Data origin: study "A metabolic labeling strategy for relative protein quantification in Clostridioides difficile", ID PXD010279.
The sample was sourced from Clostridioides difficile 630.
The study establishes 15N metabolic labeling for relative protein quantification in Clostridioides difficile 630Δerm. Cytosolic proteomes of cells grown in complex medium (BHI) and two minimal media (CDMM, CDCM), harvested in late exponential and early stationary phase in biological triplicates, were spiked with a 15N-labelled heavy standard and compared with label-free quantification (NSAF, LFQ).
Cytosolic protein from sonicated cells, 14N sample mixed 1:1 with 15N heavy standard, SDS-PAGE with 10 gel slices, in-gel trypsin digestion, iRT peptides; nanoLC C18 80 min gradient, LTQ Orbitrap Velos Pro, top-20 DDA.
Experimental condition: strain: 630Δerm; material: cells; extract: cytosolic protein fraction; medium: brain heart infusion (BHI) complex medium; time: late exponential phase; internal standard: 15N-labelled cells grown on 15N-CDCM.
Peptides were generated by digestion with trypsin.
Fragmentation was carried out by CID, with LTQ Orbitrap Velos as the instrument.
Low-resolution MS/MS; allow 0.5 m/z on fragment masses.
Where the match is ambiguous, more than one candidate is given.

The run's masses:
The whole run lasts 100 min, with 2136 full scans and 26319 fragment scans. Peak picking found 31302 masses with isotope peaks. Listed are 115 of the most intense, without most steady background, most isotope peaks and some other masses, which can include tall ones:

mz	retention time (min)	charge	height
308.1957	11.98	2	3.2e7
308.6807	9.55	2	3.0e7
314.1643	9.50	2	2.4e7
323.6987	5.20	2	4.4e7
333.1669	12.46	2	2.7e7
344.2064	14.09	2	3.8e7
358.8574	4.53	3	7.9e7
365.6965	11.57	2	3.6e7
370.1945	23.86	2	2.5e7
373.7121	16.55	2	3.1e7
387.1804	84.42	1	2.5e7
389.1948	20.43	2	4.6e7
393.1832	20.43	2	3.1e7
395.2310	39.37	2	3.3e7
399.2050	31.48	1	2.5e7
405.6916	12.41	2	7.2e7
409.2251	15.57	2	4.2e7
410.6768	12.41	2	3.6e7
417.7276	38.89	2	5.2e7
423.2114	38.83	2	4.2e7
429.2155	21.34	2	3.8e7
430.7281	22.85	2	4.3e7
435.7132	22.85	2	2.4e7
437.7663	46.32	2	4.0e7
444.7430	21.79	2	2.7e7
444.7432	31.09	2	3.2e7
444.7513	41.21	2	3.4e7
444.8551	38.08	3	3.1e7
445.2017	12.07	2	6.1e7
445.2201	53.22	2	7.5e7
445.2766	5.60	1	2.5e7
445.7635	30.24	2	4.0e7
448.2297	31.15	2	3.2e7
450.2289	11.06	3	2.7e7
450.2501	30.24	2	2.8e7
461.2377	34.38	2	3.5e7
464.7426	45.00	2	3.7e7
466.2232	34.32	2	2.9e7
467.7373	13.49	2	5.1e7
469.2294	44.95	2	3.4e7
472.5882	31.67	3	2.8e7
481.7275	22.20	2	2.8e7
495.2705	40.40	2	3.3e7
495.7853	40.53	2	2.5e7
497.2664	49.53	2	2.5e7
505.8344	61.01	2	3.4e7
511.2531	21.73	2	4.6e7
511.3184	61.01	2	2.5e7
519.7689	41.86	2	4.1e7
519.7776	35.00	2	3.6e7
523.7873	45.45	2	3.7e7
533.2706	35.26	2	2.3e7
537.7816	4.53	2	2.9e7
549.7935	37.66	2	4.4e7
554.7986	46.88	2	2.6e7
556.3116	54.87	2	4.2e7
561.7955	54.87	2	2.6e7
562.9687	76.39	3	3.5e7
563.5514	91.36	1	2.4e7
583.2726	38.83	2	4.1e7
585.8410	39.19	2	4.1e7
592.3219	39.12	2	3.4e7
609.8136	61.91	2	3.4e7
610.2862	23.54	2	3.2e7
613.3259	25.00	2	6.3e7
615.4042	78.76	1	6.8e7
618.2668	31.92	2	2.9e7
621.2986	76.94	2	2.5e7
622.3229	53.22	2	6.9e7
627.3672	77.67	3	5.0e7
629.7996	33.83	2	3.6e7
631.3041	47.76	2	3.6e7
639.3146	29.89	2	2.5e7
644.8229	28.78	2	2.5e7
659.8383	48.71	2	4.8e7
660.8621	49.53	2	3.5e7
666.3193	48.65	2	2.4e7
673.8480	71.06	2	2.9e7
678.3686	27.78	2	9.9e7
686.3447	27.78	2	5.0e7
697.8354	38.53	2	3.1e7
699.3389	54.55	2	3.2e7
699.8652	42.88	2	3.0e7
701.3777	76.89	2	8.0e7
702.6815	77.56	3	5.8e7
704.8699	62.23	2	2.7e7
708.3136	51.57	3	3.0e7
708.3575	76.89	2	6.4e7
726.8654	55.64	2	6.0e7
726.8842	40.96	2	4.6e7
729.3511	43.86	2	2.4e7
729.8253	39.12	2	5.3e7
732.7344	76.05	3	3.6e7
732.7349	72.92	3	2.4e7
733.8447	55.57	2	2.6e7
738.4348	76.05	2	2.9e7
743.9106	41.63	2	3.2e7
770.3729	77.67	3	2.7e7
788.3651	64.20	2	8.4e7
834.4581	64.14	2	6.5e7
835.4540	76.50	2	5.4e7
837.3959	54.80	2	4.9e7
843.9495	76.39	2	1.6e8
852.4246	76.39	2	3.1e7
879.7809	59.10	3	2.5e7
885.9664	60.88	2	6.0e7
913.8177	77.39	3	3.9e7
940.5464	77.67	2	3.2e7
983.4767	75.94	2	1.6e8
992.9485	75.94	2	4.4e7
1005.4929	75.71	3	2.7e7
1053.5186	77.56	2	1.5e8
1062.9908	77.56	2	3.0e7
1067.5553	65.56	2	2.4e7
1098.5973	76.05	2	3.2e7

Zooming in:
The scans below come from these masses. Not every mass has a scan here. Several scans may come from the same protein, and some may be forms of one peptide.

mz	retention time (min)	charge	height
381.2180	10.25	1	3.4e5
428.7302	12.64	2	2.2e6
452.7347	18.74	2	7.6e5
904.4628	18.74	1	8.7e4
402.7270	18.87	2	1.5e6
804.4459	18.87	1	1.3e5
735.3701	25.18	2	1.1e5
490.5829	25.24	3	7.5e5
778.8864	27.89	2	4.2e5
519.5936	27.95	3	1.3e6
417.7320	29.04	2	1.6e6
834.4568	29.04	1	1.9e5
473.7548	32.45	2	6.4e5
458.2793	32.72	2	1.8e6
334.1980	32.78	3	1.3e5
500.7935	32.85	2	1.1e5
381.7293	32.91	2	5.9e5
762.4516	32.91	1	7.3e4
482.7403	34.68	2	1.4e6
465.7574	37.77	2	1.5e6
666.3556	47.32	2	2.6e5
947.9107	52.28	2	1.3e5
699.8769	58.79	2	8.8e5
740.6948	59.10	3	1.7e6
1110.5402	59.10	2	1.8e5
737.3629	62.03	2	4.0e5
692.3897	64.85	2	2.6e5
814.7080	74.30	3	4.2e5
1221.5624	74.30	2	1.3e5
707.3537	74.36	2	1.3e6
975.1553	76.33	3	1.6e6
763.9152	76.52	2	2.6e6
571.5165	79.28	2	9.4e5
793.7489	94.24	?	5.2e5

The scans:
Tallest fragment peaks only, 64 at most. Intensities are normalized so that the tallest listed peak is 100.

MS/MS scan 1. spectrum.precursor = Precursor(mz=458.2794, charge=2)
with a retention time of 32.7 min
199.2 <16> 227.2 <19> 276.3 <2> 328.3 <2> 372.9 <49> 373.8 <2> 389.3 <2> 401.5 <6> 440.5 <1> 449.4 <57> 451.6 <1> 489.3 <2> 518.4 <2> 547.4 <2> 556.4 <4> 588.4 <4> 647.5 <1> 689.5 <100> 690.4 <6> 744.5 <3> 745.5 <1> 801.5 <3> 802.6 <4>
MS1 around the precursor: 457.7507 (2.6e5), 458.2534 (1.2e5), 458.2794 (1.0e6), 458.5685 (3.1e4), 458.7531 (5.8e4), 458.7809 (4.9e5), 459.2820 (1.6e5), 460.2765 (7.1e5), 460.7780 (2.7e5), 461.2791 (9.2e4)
Proposed peptides:
#1 IITVNVEK [0.99]
From: 30S ribosomal protein S1 (rpsA, Q18AI4)
Ion assignments: 199.2 a2, 227.2 b2, 276.3 y2, 328.3 b3, 449.4 precursor-H2O 2+, 588.4 y5, 689.5 y6, 690.4 y6 13C, 802.6 y7

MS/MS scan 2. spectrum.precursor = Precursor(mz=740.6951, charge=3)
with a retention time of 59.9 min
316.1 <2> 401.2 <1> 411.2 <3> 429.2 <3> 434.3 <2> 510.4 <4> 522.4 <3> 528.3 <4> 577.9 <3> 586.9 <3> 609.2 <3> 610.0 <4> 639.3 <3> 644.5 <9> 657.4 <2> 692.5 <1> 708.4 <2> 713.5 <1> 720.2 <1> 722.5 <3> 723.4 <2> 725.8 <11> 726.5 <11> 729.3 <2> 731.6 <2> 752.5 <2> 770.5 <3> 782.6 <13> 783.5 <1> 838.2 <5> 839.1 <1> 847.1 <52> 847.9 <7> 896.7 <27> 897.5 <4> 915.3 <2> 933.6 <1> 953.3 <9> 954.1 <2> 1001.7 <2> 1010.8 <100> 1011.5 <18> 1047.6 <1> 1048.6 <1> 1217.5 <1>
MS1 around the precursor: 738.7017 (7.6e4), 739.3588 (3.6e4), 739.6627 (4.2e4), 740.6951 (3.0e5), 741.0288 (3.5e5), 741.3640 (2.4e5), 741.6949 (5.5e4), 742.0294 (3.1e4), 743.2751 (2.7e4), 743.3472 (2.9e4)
Proposed peptides:
#1 TVDLVEIYDEPTHPEATYK [0.99]
From: Proline racemase (CD630_32370, Q17ZY4)
Ion assignments: 316.1 b3, 429.2 b4, 510.4 b5-H2O, 522.4 y9 2+, 528.3 b5, 577.9 y10-H2O 2+, 586.9 y10 2+, 639.3 b6-H2O, 644.5 y11 2+, 725.8 y12 2+, 770.5 b7, 782.6 y13 2+, 847.1 y14 2+, 896.7 y15 2+ or b16-H2O 2+, 915.3 b8-H2O, 953.3 y16 2+, 1010.8 y17 2+

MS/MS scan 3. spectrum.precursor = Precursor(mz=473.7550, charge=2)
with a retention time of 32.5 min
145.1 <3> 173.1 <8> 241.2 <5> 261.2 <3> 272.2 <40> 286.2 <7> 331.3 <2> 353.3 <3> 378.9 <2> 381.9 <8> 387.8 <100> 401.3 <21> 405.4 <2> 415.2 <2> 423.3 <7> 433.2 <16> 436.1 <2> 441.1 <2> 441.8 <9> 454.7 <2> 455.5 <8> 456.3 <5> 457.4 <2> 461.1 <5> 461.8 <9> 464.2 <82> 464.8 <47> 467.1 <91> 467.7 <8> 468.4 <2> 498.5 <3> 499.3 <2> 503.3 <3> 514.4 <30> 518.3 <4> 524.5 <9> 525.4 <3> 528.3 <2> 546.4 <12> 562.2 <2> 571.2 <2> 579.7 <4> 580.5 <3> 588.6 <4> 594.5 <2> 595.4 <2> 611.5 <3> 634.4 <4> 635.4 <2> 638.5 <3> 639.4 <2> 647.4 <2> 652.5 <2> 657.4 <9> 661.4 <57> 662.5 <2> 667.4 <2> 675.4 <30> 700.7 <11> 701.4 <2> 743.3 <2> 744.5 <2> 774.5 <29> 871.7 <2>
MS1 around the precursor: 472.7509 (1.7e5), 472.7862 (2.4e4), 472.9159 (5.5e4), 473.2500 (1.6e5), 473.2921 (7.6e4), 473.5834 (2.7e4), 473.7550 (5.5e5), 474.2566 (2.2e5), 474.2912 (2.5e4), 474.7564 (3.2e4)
Proposed peptides:
#1 TAIM[+15.9949]LEPR [0.99]
From: Proline racemase (CD630_32370, Q17ZY4)
Ion assignments: 145.1 a2, 173.1 b2, 272.2 y2, 286.2 b3, 387.8 y6 2+, 401.3 y3, 415.2 b4-H2O, 423.3 y7 2+, 433.2 b4, 464.8 precursor-H2O 2+, 514.4 y4, 518.3 a5, 528.3 b5-H2O, 546.4 b5, 647.4 a6, 657.4 b6-H2O, 661.4 y5, 662.5 y5 13C, 675.4 b6, 774.5 y6

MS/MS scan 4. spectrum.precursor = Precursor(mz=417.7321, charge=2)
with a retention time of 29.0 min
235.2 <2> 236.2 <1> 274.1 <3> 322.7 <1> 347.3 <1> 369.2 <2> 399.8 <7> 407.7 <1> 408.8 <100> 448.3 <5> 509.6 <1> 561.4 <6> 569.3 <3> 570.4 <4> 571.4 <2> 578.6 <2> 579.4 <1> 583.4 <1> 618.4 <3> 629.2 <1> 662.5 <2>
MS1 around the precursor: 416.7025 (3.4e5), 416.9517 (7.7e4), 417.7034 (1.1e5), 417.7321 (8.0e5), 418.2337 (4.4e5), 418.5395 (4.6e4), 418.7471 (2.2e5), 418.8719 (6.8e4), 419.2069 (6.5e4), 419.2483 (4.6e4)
Proposed peptides:
#1 DGTITLSK [0.99]
From: 30S ribosomal protein S1 (rpsA, Q18AI4)
Ion assignments: 274.1 b3, 408.8 precursor-H2O 2+, 448.3 y4, 561.4 y5, 662.5 y6

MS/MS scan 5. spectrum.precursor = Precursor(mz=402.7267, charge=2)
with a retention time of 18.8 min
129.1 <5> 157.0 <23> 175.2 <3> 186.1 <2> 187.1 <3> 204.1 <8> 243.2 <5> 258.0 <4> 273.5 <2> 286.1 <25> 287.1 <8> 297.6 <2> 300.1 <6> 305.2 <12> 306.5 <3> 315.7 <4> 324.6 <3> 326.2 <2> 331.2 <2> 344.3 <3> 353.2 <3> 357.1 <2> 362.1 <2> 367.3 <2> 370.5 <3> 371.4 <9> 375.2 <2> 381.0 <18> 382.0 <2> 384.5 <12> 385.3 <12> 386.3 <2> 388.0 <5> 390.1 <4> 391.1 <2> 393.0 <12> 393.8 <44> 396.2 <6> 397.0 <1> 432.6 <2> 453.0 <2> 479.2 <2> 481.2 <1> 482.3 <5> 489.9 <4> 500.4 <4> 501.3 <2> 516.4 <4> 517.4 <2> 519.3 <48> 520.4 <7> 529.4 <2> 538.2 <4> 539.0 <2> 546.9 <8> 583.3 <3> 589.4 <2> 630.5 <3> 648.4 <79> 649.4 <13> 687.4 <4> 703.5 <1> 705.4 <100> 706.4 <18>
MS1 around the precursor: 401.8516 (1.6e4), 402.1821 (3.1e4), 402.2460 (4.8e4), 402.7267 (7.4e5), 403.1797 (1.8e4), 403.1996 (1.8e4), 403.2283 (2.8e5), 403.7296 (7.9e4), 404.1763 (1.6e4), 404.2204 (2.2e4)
Proposed peptides:
#1 VGELTTGK [0.99]
From: 30S ribosomal protein S1 (rpsA, Q18AI4)
Ion assignments: 157.0 b2, 187.1 y2-NH3, 204.1 y2, 258.0 a3, 286.1 b3, 305.2 y3, 353.2 y7 2+, 393.8 precursor-H2O 2+, 482.3 b5-H2O, 500.4 b5, 519.3 y5, 520.4 y5 13C, 583.3 b6-H2O, 648.4 y6, 649.4 y6 13C, 687.4 y7-H2O, 705.4 y7, 706.4 y7 13C

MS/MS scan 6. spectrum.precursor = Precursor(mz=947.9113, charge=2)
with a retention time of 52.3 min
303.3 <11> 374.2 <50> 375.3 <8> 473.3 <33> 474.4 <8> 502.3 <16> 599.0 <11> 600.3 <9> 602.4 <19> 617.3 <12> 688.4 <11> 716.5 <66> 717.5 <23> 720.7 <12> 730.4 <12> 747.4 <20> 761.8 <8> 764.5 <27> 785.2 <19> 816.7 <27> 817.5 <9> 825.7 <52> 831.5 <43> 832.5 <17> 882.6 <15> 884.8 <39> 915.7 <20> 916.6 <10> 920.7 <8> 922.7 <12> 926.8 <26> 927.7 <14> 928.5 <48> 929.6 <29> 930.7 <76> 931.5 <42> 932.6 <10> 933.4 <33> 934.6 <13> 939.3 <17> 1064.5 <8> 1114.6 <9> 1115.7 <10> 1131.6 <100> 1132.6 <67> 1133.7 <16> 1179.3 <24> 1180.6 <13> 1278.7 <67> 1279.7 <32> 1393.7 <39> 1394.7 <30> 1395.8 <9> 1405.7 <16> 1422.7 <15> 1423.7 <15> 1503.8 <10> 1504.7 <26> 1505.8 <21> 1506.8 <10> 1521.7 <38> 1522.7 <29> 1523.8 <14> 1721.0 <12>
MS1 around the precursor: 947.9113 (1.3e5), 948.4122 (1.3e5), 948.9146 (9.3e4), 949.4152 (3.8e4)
Proposed peptides:
#1 MNQQDFWNDNEVAQR [0.99]
From: Peptide chain release factor 2 (prfB, Q18CN5)
Ion assignments: 303.3 y2, 374.2 b3 or y3, 473.3 y4, 502.3 b4, 600.3 b5-NH3, 602.4 y5, 617.3 b5, 688.4 y11-H2O 2+, 716.5 y6, 717.5 y6 13C, 747.4 b6-NH3, 761.8 y12 2+, 764.5 b6, 825.7 y13 2+, 831.5 y7, 832.5 y7 13C, 882.6 y14 2+, 928.5 y8-NH3, 929.6 y8-NH3 13C, 933.4 b7-NH3, 934.6 b7-NH3 13C, 939.3 precursor-H2O 2+, 1064.5 b8, 1114.6 y9-NH3, 1131.6 y9, 1132.6 y9 13C, 1278.7 y10, 1279.7 y10 13C, 1393.7 y11, 1394.7 y11 13C, 1405.7 b11-NH3, 1422.7 b11, 1423.7 b11 13C, 1503.8 y12-H2O or b12-H2O, 1504.7 y12-NH3 or b12-NH3, 1521.7 y12 or b12

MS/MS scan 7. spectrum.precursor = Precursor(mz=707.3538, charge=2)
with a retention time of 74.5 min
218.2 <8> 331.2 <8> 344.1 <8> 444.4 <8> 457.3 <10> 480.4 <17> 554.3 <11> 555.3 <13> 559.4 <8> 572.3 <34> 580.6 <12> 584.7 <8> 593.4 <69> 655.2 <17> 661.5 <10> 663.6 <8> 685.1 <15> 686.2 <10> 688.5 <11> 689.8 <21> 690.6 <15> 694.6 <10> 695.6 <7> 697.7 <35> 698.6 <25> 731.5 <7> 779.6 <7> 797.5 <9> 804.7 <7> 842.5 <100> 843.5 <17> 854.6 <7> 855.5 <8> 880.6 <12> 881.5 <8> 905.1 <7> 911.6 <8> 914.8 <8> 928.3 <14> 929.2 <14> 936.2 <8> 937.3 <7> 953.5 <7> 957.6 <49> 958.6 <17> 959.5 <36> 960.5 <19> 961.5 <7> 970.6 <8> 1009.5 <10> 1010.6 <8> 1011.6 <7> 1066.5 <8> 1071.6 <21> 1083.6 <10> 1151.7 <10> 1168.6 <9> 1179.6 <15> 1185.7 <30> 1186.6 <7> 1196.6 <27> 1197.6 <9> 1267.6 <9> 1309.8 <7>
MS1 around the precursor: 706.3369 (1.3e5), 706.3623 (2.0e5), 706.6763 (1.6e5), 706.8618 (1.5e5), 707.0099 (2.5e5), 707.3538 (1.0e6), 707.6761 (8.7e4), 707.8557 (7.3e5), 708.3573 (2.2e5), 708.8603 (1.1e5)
Proposed peptides:
#1 DINNDPWDLIAK [0.99]
From: 30S ribosomal protein S1 (rpsA, Q18AI4)
Ion assignments: 218.2 y2, 331.2 y3, 444.4 y4, 457.3 b4, 554.3 b5-H2O, 555.3 b5-NH3, 559.4 y5, 572.3 b5, 593.4 y10 2+, 842.5 y7, 843.5 y7 13C, 855.5 b7, 953.5 b8-NH3, 957.6 y8, 958.6 y8 13C, 970.6 b8, 1066.5 b9-NH3, 1071.6 y9, 1083.6 b9, 1168.6 y10-NH3 or a10, 1179.6 b10-NH3, 1185.7 y10, 1186.6 y10 13C, 1196.6 b10, 1197.6 b10 13C, 1267.6 b11

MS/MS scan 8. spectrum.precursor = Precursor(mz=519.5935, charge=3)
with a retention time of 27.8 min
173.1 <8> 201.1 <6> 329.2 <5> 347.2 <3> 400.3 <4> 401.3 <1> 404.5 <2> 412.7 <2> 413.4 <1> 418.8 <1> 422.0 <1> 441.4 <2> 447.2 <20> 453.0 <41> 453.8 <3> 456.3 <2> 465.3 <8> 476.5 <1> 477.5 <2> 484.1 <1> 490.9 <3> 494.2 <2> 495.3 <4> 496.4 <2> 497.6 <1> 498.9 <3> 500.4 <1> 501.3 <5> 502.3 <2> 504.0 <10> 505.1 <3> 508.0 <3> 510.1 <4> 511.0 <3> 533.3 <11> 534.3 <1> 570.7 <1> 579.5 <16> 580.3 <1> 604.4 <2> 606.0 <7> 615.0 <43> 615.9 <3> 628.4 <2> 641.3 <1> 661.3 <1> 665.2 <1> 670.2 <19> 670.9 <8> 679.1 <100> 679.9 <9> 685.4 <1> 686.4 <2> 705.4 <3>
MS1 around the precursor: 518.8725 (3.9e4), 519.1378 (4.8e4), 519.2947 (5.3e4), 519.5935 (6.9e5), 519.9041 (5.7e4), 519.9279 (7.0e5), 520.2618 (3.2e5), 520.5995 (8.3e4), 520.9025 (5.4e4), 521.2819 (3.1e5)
Proposed peptides:
#1 SIQAIDSHTAGEATR [0.99]
From: Proline racemase (CD630_32370, Q17ZY4)
Ion assignments: 173.1 a2, 201.1 b2, 347.2 y3, 400.3 b4, 401.3 b4 13C, 447.2 y13-H2O 3+, 453.0 y13 3+, 465.3 y9 2+, 495.3 b5-H2O, 504.0 b10-H2O 2+, 533.3 y5, 534.3 y5 13C, 579.5 y11 2+, 615.0 y12 2+, 670.2 y13-H2O 2+ or y13-NH3 2+, 679.1 y13 2+, 705.4 y7

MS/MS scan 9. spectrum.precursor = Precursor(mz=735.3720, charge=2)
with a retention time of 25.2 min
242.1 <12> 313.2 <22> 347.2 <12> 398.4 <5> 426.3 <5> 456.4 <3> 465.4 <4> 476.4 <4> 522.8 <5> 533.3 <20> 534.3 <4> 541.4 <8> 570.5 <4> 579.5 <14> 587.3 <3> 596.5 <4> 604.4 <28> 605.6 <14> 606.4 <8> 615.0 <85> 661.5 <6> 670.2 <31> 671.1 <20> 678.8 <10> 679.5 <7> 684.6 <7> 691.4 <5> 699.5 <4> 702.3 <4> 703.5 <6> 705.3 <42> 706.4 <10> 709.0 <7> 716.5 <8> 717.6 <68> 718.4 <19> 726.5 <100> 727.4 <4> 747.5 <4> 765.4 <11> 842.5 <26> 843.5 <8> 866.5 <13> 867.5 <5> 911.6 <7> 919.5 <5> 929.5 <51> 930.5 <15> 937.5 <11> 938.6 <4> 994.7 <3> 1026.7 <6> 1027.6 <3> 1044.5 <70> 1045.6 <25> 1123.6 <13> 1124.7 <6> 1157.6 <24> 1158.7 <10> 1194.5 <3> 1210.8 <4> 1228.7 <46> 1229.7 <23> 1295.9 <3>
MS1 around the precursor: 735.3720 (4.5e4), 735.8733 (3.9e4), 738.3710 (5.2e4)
Relative to scan 8, the neutral mass is about 87.03 Da lighter. The peaks in common include that scan's y3, y5, y7, y9 2+, y11 2+, y12 2+ and y13 2+. Moved by the same mass: that scan's b4 to 313.2 (b3 here).
Proposed peptides:
#1 IQAIDSHTAGEATR [0.99]
From: Proline racemase (CD630_32370, Q17ZY4)
Ion assignments: 242.1 b2, 313.2 b3, 347.2 y3, 398.4 a4, 426.3 b4, 465.4 y9 2+, 476.4 y4, 522.8 y10 2+, 533.3 y5, 534.3 y5 13C, 541.4 b5, 579.5 y11 2+, 587.3 y6-NH3, 604.4 y6, 615.0 y12 2+, 678.8 y13 2+, 705.3 y7, 706.4 y7 13C, 726.5 precursor-H2O 2+, 747.5 b7-H2O, 765.4 b7, 842.5 y8, 843.5 y8 13C, 866.5 b8, 867.5 b8 13C, 911.6 y9-H2O, 919.5 b9-H2O, 929.5 y9, 930.5 y9 13C, 937.5 b9, 938.6 b9 13C, 994.7 b10, 1026.7 y10-H2O, 1027.6 y10-H2O 13C, 1044.5 y10, 1045.6 y10 13C, 1123.6 b11, 1124.7 b11 13C, 1157.6 y11, 1158.7 y11 13C, 1194.5 b12, 1228.7 y12, 1229.7 y12 13C

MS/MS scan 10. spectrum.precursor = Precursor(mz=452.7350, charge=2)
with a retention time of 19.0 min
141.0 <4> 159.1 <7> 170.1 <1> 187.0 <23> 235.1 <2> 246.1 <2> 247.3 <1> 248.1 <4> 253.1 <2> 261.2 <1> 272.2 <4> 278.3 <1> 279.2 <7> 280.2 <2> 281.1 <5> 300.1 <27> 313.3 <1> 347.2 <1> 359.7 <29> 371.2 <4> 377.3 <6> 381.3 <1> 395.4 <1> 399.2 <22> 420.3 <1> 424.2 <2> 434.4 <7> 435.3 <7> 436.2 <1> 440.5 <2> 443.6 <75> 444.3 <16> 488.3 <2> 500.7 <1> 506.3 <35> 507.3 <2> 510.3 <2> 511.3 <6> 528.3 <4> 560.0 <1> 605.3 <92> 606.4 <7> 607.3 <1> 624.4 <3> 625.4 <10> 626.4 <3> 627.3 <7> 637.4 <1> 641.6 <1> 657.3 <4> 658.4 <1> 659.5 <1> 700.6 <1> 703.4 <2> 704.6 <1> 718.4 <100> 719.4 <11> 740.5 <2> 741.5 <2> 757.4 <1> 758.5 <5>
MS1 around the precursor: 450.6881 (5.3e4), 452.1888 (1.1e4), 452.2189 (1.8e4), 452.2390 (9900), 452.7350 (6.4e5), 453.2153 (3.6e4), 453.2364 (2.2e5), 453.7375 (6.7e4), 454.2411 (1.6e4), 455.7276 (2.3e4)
Proposed peptides:
#1 GEIVEETK [0.99]
From: Proline racemase (CD630_32370, Q17ZY4)
Ion assignments: 159.1 a2, 187.0 b2, 248.1 y2, 272.2 a3, 300.1 b3, 359.7 y6 2+, 371.2 a4, 377.3 y3, 399.2 b4, 424.2 y7 2+, 443.6 precursor-H2O 2+, 488.3 y4-H2O, 506.3 y4, 507.3 y4 13C, 528.3 b5, 605.3 y5, 606.4 y5 13C, 657.3 b6, 658.4 b6 13C, 718.4 y6, 719.4 y6 13C, 758.5 b7

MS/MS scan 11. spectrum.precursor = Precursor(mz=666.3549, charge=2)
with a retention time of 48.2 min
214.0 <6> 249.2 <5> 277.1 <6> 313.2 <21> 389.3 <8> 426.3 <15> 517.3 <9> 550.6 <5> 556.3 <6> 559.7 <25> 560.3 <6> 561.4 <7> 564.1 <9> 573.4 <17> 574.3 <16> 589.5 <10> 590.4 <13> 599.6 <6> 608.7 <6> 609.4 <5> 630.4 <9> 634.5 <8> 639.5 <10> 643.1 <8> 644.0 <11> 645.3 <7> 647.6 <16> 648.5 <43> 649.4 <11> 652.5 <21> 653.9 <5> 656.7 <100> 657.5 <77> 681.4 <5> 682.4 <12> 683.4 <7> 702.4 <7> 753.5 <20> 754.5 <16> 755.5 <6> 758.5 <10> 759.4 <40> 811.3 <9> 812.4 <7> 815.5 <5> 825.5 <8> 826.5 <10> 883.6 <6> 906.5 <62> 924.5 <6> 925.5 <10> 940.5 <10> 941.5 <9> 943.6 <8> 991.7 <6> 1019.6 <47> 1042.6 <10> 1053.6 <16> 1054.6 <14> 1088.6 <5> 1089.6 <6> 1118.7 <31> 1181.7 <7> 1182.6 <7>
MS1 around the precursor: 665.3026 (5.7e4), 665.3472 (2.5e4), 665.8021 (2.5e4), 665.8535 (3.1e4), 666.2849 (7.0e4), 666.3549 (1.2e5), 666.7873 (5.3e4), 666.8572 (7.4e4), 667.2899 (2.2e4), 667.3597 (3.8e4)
Proposed peptides:
#1 NVVIFGQGQVDR [0.99]
From: Proline racemase (CD630_32370, Q17ZY4)
Ion assignments: 214.0 b2, 313.2 b3, 389.3 y3, 426.3 b4, 517.3 y4, 573.4 b5, 574.3 y5, 609.4 y11 2+, 630.4 b6, 657.5 precursor-H2O 2+, 702.4 y6, 758.5 b7, 759.4 y7, 815.5 b8, 906.5 y8, 925.5 b9-H2O, 943.6 b9, 1019.6 y9, 1042.6 b10, 1118.7 y10

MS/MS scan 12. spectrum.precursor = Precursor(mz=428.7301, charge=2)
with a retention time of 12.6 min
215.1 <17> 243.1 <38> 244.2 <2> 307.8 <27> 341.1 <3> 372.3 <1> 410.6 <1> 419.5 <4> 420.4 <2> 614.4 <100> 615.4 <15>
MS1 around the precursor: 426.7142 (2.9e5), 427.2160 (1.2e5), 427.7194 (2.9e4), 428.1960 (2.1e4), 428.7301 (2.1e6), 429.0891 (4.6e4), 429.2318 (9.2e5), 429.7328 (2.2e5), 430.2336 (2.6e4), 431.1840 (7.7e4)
Proposed peptides:
#1 IEPQNAGK [0.90]
From: Proline racemase (CD630_32370, Q17ZY4)
Ion assignments: 215.1 a2, 243.1 b2, 307.8 y6 2+, 419.5 precursor-H2O 2+, 614.4 y6, 615.4 y6 13C

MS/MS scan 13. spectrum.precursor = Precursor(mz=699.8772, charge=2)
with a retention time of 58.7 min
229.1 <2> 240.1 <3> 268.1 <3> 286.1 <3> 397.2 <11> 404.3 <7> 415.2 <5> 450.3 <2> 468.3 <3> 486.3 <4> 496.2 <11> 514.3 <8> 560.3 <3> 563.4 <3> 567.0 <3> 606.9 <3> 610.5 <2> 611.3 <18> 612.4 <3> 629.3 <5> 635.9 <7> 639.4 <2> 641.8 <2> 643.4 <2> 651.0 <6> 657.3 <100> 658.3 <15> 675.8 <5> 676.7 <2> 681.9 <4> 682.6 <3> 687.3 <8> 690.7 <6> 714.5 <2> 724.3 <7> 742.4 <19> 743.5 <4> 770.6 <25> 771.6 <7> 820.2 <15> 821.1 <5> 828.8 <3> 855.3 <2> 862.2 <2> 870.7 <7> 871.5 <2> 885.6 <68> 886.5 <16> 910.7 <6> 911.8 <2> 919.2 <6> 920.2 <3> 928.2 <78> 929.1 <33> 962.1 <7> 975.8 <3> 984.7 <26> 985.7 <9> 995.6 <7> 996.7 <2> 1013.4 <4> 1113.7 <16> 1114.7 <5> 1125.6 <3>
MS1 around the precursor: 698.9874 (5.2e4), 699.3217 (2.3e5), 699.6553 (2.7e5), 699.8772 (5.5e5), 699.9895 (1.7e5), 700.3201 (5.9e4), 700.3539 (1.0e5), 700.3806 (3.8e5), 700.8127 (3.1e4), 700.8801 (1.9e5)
Proposed peptides:
#1 EGVEVDLPGVGTVK [0.99]
From: Proline racemase (CD630_32370, Q17ZY4)
Ion assignments: 229.1 y2-NH3, 268.1 b3-H2O, 286.1 b3, 397.2 b4-H2O, 404.3 y4, 415.2 b4, 496.2 b5-H2O, 514.3 b5, 560.3 y6, 606.9 y12 2+, 611.3 b6-H2O, 612.4 b6-H2O 13C, 629.3 b6, 639.4 y7-H2O, 657.3 y7, 658.3 y7 13C, 724.3 b7-H2O, 742.4 b7, 743.5 b7 13C, 770.6 y8, 771.6 y8 13C, 885.6 y9, 886.5 y9 13C, 984.7 y10, 985.7 y10 13C, 995.6 b10, 996.7 b10 13C, 1113.7 y11, 1114.7 y11 13C, 1125.6 a12

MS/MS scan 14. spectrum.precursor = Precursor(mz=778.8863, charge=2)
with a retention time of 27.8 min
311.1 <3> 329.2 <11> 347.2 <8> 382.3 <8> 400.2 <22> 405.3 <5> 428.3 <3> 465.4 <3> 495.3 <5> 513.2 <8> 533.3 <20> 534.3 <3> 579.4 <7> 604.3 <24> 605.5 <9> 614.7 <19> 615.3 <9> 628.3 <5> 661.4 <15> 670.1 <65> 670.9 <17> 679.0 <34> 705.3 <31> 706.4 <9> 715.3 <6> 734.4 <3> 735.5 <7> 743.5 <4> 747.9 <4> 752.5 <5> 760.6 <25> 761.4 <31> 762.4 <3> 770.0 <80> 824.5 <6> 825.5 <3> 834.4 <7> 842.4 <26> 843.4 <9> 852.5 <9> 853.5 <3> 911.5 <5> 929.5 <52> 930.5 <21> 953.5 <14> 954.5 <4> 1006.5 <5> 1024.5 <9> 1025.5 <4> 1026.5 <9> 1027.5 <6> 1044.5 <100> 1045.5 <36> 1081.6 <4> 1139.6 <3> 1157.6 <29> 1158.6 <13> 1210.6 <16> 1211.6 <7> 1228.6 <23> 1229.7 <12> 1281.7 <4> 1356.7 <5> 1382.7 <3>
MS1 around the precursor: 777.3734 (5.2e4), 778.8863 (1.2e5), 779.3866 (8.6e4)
The same neutral mass as scan 8, at another charge and at about the same time. Recurring here: scan 8's b4, y3, y5, y7, y9 2+, y11 2+, y12 2+ and y13 2+.
Proposed peptides:
#1 SIQAIDSHTAGEATR [0.99]
From: Proline racemase (CD630_32370, Q17ZY4)
Ion assignments: 311.1 b3-H2O, 329.2 b3, 347.2 y3, 382.3 b4-H2O, 400.2 b4, 465.4 y9 2+, 495.3 b5-H2O, 513.2 b5, 533.3 y5, 534.3 y5 13C, 579.4 y11 2+, 604.3 y6, 605.5 y6 13C, 614.7 y12 2+, 628.3 b6, 679.0 y13 2+, 705.3 y7, 706.4 y7 13C, 715.3 b7, 735.5 y14 2+, 770.0 precursor-H2O 2+, 834.4 b8-H2O, 842.4 y8, 843.4 y8 13C, 852.5 b8, 853.5 b8 13C, 911.5 y9-H2O, 929.5 y9, 930.5 y9 13C, 953.5 b9, 954.5 b9 13C, 1006.5 b10-H2O, 1024.5 b10, 1025.5 b10 13C, 1026.5 y10-H2O, 1044.5 y10, 1045.5 y10 13C, 1081.6 b11, 1139.6 y11-H2O, 1157.6 y11, 1158.6 y11 13C, 1210.6 b12, 1228.6 y12, 1229.7 y12 13C, 1281.7 b13, 1356.7 y13, 1382.7 b14

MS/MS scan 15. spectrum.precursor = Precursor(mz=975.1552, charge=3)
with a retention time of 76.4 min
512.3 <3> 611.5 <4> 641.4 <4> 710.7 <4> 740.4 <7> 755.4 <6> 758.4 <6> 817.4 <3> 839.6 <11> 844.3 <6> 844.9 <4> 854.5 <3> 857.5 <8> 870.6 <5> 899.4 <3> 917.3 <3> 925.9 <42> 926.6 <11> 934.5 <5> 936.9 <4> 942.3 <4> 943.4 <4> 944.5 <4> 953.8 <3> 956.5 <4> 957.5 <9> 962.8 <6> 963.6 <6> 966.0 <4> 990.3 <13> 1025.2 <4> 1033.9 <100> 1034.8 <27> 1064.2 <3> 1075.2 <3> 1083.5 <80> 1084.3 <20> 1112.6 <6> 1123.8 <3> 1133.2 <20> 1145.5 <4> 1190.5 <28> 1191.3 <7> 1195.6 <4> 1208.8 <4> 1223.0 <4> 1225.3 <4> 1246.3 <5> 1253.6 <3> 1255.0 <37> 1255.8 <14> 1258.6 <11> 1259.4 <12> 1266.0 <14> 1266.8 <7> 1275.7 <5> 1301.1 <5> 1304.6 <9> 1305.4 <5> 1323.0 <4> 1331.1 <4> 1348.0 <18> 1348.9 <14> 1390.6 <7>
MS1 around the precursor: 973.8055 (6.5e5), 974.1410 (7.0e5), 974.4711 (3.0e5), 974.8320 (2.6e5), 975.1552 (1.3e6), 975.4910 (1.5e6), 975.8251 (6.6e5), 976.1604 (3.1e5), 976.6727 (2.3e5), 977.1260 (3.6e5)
Proposed peptides:
#1 VESVEDVVSEGQEVEVYVLDVN[+0.9840]KETK [0.65]
#2 VESVEDVVSEGQ[+0.9840]EVEVYVLDVNKETK [0.20]
From: 30S ribosomal protein S1 (rpsA, Q18AI4)
Ion assignments, taking the likeliest candidate: 758.4 b7, 817.4 y7-NH3, 857.5 b8, 925.9 y16 2+, 944.5 b9, 990.3 y17 2+, 1033.9 y18 2+, 1083.5 y19 2+, 1112.6 b11-H2O, 1133.2 y20 2+, 1190.5 y21 2+, 1255.0 y22 2+, 1258.6 b12, 1304.6 y23 2+, 1348.0 y24 2+

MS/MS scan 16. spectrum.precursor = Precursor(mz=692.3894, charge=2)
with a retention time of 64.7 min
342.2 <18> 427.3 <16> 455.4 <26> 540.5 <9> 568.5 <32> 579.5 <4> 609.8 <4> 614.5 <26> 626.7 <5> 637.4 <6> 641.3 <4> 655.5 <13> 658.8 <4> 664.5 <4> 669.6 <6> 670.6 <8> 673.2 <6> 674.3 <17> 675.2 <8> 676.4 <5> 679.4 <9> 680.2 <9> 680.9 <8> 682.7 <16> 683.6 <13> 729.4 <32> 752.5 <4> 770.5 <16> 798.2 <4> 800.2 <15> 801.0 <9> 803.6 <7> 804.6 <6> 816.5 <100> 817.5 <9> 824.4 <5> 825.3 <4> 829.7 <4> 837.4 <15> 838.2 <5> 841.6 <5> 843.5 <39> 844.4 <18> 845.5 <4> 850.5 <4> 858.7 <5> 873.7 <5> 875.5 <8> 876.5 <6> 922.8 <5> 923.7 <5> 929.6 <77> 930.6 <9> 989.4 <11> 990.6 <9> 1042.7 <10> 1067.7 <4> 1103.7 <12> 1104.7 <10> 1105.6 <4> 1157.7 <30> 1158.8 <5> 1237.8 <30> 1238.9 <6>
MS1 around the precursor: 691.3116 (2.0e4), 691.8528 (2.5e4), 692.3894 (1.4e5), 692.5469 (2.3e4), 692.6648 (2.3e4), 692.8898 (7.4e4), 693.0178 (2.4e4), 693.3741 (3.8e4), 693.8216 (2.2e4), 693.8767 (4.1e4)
Proposed peptides:
#1 LLDIISDPEAGIK [0.99]
From: Peptide chain release factor 2 (prfB, Q18CN5)
Ion assignments: 342.2 b3, 427.3 a4, 455.4 b4, 540.5 a5, 568.5 b5, 579.5 y11 2+, 614.5 y6, 637.4 b6-H2O, 655.5 b6, 729.4 y7, 752.5 b7-H2O, 770.5 b7, 816.5 y8, 817.5 y8 13C, 929.6 y9, 930.6 y9 13C, 1042.7 y10, 1067.7 b10, 1157.7 y11, 1158.8 y11 13C, 1237.8 b12, 1238.9 b12 13C

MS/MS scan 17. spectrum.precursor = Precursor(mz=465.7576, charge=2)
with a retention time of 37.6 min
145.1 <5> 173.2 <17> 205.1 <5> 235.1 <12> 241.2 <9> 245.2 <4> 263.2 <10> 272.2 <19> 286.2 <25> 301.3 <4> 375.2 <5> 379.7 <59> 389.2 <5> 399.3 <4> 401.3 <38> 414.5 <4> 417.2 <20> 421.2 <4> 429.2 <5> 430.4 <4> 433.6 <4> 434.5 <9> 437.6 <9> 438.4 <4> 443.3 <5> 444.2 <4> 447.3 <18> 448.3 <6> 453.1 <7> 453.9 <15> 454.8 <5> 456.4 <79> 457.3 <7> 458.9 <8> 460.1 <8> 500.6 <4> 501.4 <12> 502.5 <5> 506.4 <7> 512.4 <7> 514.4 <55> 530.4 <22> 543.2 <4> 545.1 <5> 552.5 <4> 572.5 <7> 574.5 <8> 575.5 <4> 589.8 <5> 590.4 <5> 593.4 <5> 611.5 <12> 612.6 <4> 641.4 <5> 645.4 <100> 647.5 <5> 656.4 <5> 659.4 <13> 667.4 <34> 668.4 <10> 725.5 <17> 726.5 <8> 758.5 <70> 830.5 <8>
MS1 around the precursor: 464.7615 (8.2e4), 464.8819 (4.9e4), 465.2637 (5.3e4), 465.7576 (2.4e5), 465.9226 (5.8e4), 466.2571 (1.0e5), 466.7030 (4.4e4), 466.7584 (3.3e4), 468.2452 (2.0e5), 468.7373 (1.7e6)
Against scan 3, the neutral mass is about 15.99 Da lighter. Shared peaks include scan 3's b2, b3, y2, y3 and y4. Shifted by that mass: that scan's b4 to 417.2, b5 to 530.4, b6 to 659.4, y5 to 645.4, y6 to 758.5.
Proposed peptides:
#1 TAIMLEPR [0.99]
From: Proline racemase (CD630_32370, Q17ZY4)
Ion assignments: 145.1 a2, 173.2 b2, 272.2 y2, 286.2 b3, 379.7 y6 2+, 399.3 b4-H2O, 401.3 y3, 417.2 b4, 456.4 precursor-H2O 2+, 512.4 b5-H2O, 514.4 y4, 530.4 b5, 641.4 b6-H2O, 645.4 y5, 659.4 b6, 758.5 y6

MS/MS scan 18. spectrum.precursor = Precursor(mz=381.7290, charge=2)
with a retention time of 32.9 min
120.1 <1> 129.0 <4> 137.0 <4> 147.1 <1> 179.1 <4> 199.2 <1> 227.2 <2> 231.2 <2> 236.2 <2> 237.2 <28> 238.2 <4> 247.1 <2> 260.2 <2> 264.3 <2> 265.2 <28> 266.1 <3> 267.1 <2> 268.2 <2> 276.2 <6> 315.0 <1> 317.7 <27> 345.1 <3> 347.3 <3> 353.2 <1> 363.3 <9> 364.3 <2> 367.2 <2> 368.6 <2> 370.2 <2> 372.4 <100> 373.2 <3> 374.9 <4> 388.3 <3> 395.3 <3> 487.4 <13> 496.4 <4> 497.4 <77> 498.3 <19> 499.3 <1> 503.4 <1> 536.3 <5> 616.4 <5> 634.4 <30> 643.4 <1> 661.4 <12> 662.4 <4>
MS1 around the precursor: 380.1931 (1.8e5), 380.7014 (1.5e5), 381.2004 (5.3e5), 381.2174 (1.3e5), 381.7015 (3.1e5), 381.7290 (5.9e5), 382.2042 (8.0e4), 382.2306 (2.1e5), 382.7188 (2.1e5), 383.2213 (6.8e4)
Proposed peptides:
#1 GAFVQIK [0.99]
From: 30S ribosomal protein S1 (rpsA, Q18AI4)
Ion assignments: 129.0 b2, 147.1 y1, 260.2 y2, 276.2 b3, 317.7 y5 2+, 347.3 a4, 372.4 precursor-H2O 2+, 388.3 y3, 487.4 y4, 634.4 y5

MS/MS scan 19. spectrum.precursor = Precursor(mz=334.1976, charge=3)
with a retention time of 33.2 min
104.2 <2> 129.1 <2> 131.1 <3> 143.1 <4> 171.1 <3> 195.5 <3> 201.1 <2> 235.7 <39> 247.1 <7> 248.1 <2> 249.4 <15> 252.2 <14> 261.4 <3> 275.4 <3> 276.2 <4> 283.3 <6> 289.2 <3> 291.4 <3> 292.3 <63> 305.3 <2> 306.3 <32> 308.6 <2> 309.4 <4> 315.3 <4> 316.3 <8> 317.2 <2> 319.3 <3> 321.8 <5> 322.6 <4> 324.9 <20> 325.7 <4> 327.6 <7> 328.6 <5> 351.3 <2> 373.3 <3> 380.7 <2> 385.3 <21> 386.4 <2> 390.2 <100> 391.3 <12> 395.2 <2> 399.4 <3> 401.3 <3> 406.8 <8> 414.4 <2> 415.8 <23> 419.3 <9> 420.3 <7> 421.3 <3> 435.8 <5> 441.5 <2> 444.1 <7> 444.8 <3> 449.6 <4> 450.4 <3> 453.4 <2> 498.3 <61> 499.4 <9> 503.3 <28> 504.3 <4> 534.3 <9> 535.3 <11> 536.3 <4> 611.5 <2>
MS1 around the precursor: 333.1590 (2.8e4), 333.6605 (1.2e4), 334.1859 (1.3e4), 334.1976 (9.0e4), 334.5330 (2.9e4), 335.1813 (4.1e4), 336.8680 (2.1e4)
Proposed peptides:
#1 LRDIINEK [0.99]
From: Proline racemase (CD630_32370, Q17ZY4)
Ion assignments: 252.2 y4 2+ or b2-H2O, 276.2 y2, 306.3 b5 2+, 385.3 b3, 386.4 b3 13C, 390.2 y3, 391.3 y3 13C, 498.3 b4, 499.4 b4 13C, 503.3 y4, 504.3 y4 13C, 611.5 b5

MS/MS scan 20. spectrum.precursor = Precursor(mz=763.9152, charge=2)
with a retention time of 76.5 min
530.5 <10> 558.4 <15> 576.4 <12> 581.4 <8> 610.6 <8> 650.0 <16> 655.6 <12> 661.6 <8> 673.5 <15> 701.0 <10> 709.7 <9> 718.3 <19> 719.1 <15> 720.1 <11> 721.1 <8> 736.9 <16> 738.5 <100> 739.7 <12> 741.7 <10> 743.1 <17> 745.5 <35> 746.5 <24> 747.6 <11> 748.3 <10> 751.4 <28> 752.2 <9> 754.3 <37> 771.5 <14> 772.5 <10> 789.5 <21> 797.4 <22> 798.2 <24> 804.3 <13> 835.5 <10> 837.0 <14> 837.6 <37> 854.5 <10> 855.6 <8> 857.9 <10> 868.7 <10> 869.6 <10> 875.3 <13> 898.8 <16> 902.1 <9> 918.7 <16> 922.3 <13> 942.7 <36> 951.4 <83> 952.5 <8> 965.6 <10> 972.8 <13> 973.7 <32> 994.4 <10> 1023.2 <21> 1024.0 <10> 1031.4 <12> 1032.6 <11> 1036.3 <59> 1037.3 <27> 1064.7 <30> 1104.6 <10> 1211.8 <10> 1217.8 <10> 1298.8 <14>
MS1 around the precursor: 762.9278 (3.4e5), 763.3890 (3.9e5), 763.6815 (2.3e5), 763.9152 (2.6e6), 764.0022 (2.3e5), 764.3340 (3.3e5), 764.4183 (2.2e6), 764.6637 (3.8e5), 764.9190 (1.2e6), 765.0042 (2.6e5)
Proposed peptides:
#1 EVSFLNVPAFLYK [0.99]
From: Proline racemase (CD630_32370, Q17ZY4)
Ion assignments: 558.4 b5-H2O, 576.4 b5, 650.0 y11 2+, 738.5 y6, 771.5 b7-H2O, 789.5 b7, 837.6 y7, 951.4 y8, 952.5 y8 13C, 1064.7 y9, 1104.6 b10, 1211.8 y10, 1217.8 b11, 1298.8 y11

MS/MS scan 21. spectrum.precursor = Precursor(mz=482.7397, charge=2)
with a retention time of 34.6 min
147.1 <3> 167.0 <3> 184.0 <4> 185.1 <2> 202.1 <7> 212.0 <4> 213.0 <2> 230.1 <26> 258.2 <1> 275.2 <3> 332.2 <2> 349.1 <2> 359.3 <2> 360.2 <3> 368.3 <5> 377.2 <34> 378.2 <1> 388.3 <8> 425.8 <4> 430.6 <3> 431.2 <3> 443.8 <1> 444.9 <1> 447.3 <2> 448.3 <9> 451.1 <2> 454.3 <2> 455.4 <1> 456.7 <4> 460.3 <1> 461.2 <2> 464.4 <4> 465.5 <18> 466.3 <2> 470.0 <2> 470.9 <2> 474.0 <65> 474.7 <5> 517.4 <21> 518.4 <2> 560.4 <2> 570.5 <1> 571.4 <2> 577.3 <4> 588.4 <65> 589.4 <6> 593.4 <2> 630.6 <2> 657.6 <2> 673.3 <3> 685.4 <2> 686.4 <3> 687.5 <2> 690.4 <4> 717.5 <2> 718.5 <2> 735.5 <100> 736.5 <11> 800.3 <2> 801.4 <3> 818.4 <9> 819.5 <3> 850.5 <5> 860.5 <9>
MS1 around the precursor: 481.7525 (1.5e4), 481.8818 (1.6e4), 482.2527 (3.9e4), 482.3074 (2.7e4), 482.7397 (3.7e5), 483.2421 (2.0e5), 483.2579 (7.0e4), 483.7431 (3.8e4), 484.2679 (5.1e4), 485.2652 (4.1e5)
Proposed peptides:
#1 NDFAELQK [0.99]
From: 30S ribosomal protein S1 (rpsA, Q18AI4)
Ion assignments: 147.1 y1, 202.1 a2, 212.0 b2-H2O, 230.1 b2, 275.2 y2, 360.2 b3-NH3, 368.3 y6 2+, 377.2 b3, 378.2 b3 13C, 388.3 y3, 425.8 y7 2+, 431.2 b4-NH3, 448.3 b4, 474.0 precursor-H2O 2+, 517.4 y4, 518.4 y4 13C, 560.4 b5-NH3, 577.3 b5, 588.4 y5, 589.4 y5 13C, 673.3 b6-NH3, 690.4 b6, 717.5 y6-H2O, 735.5 y6, 736.5 y6 13C, 801.4 b7-NH3, 818.4 b7, 819.5 b7 13C, 850.5 y7

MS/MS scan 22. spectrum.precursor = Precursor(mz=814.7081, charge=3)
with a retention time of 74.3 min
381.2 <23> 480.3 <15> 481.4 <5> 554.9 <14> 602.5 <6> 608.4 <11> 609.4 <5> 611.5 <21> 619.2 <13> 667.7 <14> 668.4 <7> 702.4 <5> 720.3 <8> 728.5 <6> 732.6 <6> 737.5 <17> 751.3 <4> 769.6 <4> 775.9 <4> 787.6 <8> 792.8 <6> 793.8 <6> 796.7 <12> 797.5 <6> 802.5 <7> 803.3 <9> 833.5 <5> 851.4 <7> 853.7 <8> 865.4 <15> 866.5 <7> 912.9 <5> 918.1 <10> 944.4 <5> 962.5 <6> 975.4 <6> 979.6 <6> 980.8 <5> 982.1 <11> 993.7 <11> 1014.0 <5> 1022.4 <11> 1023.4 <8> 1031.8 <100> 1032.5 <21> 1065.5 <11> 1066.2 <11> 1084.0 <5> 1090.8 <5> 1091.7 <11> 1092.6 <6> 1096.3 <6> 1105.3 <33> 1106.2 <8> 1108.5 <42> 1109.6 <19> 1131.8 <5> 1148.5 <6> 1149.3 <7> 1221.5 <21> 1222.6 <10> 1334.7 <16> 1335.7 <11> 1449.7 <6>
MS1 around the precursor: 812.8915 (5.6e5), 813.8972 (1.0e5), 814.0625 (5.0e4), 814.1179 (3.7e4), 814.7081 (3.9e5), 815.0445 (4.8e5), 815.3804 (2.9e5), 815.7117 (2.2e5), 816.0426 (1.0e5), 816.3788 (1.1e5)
Proposed peptides:
#1 M[+15.9949]ENDLTMQELLDQQEQVFSK [0.95]
From: 30S ribosomal protein S1 (rpsA, Q18AI4)
Ion assignments: 381.2 y3, 480.3 y4, 481.4 y4 13C, 554.9 y9 2+ or b9 2+, 608.4 y5, 609.4 y5 13C, 611.5 y10 2+ or b10 2+, 619.2 b5, 667.7 b11 2+ or y11 2+, 720.3 b6, 732.6 y12 2+, 737.5 y6, 787.6 y13-H2O 2+, 796.7 y13 2+, 851.4 b7, 853.7 b14 2+ or y14-NH3 2+, 865.4 y7, 866.5 y7 13C, 918.1 b15 2+, 975.4 y8-H2O, 979.6 b8, 982.1 b16 2+, 993.7 y8, 1022.4 b17-H2O 2+, 1031.8 b17 2+, 1105.3 b18 2+, 1108.5 b9 or y9, 1221.5 b10, 1222.6 b10 13C, 1334.7 y11, 1335.7 y11 13C, 1449.7 b12

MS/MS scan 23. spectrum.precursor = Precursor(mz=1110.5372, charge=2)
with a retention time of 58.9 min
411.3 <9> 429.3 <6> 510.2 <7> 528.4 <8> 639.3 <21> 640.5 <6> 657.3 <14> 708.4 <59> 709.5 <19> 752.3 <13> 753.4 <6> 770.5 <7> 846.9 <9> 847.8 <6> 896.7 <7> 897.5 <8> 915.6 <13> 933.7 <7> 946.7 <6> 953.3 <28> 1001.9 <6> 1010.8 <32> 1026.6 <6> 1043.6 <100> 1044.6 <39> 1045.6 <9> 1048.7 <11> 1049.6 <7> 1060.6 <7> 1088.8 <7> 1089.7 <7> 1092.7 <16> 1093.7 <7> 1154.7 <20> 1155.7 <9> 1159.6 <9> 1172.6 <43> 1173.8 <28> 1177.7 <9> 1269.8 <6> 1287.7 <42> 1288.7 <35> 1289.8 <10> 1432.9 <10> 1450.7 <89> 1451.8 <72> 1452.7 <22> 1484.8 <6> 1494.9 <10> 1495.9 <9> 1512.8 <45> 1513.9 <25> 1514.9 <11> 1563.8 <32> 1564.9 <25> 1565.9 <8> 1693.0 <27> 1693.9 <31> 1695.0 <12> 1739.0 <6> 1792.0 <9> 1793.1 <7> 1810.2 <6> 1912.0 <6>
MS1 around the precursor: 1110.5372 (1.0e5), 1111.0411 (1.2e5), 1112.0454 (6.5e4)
The same neutral mass as scan 2, in a different charge state. Recurring here: scan 2's b4, b5, b7, y14 2+, y16 2+ and y17 2+.
Proposed peptides:
#1 TVDLVEIYDEPTHPEATYK [0.99]
From: Proline racemase (CD630_32370, Q17ZY4)
Ion assignments: 411.3 y3 or b4-H2O, 429.3 b4, 528.4 b5, 639.3 b6-H2O, 640.5 b6-H2O 13C, 657.3 b6, 708.4 y6, 709.5 y6 13C, 770.5 b7, 846.9 y14 2+, 915.6 b8-H2O, 933.7 b8, 946.7 y8, 953.3 y16 2+, 1010.8 y17 2+, 1026.6 y9-NH3, 1043.6 y9, 1044.6 y9 13C, 1048.7 b9, 1049.6 b9 13C, 1154.7 y10-H2O, 1159.6 b10-H2O, 1172.6 y10, 1173.8 y10 13C, 1177.7 b10, 1269.8 y11-H2O, 1287.7 y11, 1288.7 y11 13C, 1450.7 y12, 1451.8 y12 13C, 1484.8 a13, 1494.9 b13-H2O, 1495.9 b13-H2O 13C, 1512.8 b13, 1513.9 b13 13C, 1563.8 y13, 1564.9 y13 13C, 1693.0 y14, 1693.9 y14 13C, 1739.0 b15, 1792.0 y15, 1793.1 y15 13C

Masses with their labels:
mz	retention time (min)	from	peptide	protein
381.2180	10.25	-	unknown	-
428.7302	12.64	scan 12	IEPQNAGK	CD630_32370
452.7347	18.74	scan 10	GEIVEETK	CD630_32370
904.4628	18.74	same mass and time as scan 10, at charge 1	GEIVEETK	CD630_32370
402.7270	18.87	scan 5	VGELTTGK	rpsA
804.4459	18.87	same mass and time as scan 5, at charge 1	VGELTTGK	rpsA
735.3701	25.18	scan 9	IQAIDSHTAGEATR	CD630_32370
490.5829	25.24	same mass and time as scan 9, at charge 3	IQAIDSHTAGEATR	CD630_32370
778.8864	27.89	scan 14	SIQAIDSHTAGEATR	CD630_32370
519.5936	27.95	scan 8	SIQAIDSHTAGEATR	CD630_32370
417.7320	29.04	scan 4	DGTITLSK	rpsA
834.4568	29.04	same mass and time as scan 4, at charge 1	DGTITLSK	rpsA
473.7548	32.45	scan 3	TAIM[+15.9949]LEPR	CD630_32370
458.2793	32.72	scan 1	IITVNVEK	rpsA
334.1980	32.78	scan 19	LRDIINEK	CD630_32370
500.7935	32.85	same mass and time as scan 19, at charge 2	LRDIINEK	CD630_32370
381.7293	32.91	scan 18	GAFVQIK	rpsA
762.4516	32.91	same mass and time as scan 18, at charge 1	GAFVQIK	rpsA
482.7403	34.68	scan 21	NDFAELQK	rpsA
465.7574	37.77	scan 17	TAIMLEPR	CD630_32370
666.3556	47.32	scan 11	NVVIFGQGQVDR	CD630_32370
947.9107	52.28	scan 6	MNQQDFWNDNEVAQR	prfB
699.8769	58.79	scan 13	EGVEVDLPGVGTVK	CD630_32370
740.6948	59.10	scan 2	TVDLVEIYDEPTHPEATYK	CD630_32370
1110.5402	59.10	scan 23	TVDLVEIYDEPTHPEATYK	CD630_32370
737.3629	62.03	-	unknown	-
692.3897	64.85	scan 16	LLDIISDPEAGIK	prfB
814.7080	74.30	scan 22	M[+15.9949]ENDLTMQELLDQQEQVFSK	rpsA
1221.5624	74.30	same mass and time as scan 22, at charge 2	M[+15.9949]ENDLTMQELLDQQEQVFSK	rpsA
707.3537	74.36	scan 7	DINNDPWDLIAK	rpsA
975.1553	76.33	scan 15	VESVEDVVSEGQEVEVYVLDVN[+0.9840]KETK (uncertain)	rpsA
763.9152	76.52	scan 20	EVSFLNVPAFLYK	CD630_32370
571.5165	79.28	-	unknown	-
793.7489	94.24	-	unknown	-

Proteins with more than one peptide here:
- Scans 1, 4, 5, 7, 15, 18, 21 and 22: 8 peptides of 30S ribosomal protein S1 (rpsA, Q18AI4). These scans cover residues 4-23, 26-33, 88-95, 102-109, 116-123, 270-295, 303-314 and 333-339 of its 424 residues.
- Scans 2, 3, 8, 9, 10, 11, 12, 13, 14, 17, 19, 20 and 23: 10 peptides of Proline racemase (CD630_32370, Q17ZY4). These scans cover residues 6-20, 50-57, 139-165, 187-194, 202-209, 222-252 and 290-297 of its 335 residues.
- Scans 6 and 16: 2 peptides of Peptide chain release factor 2 (prfB, Q18CN5). These scans cover residues 1-15 and 125-137 of its 328 residues.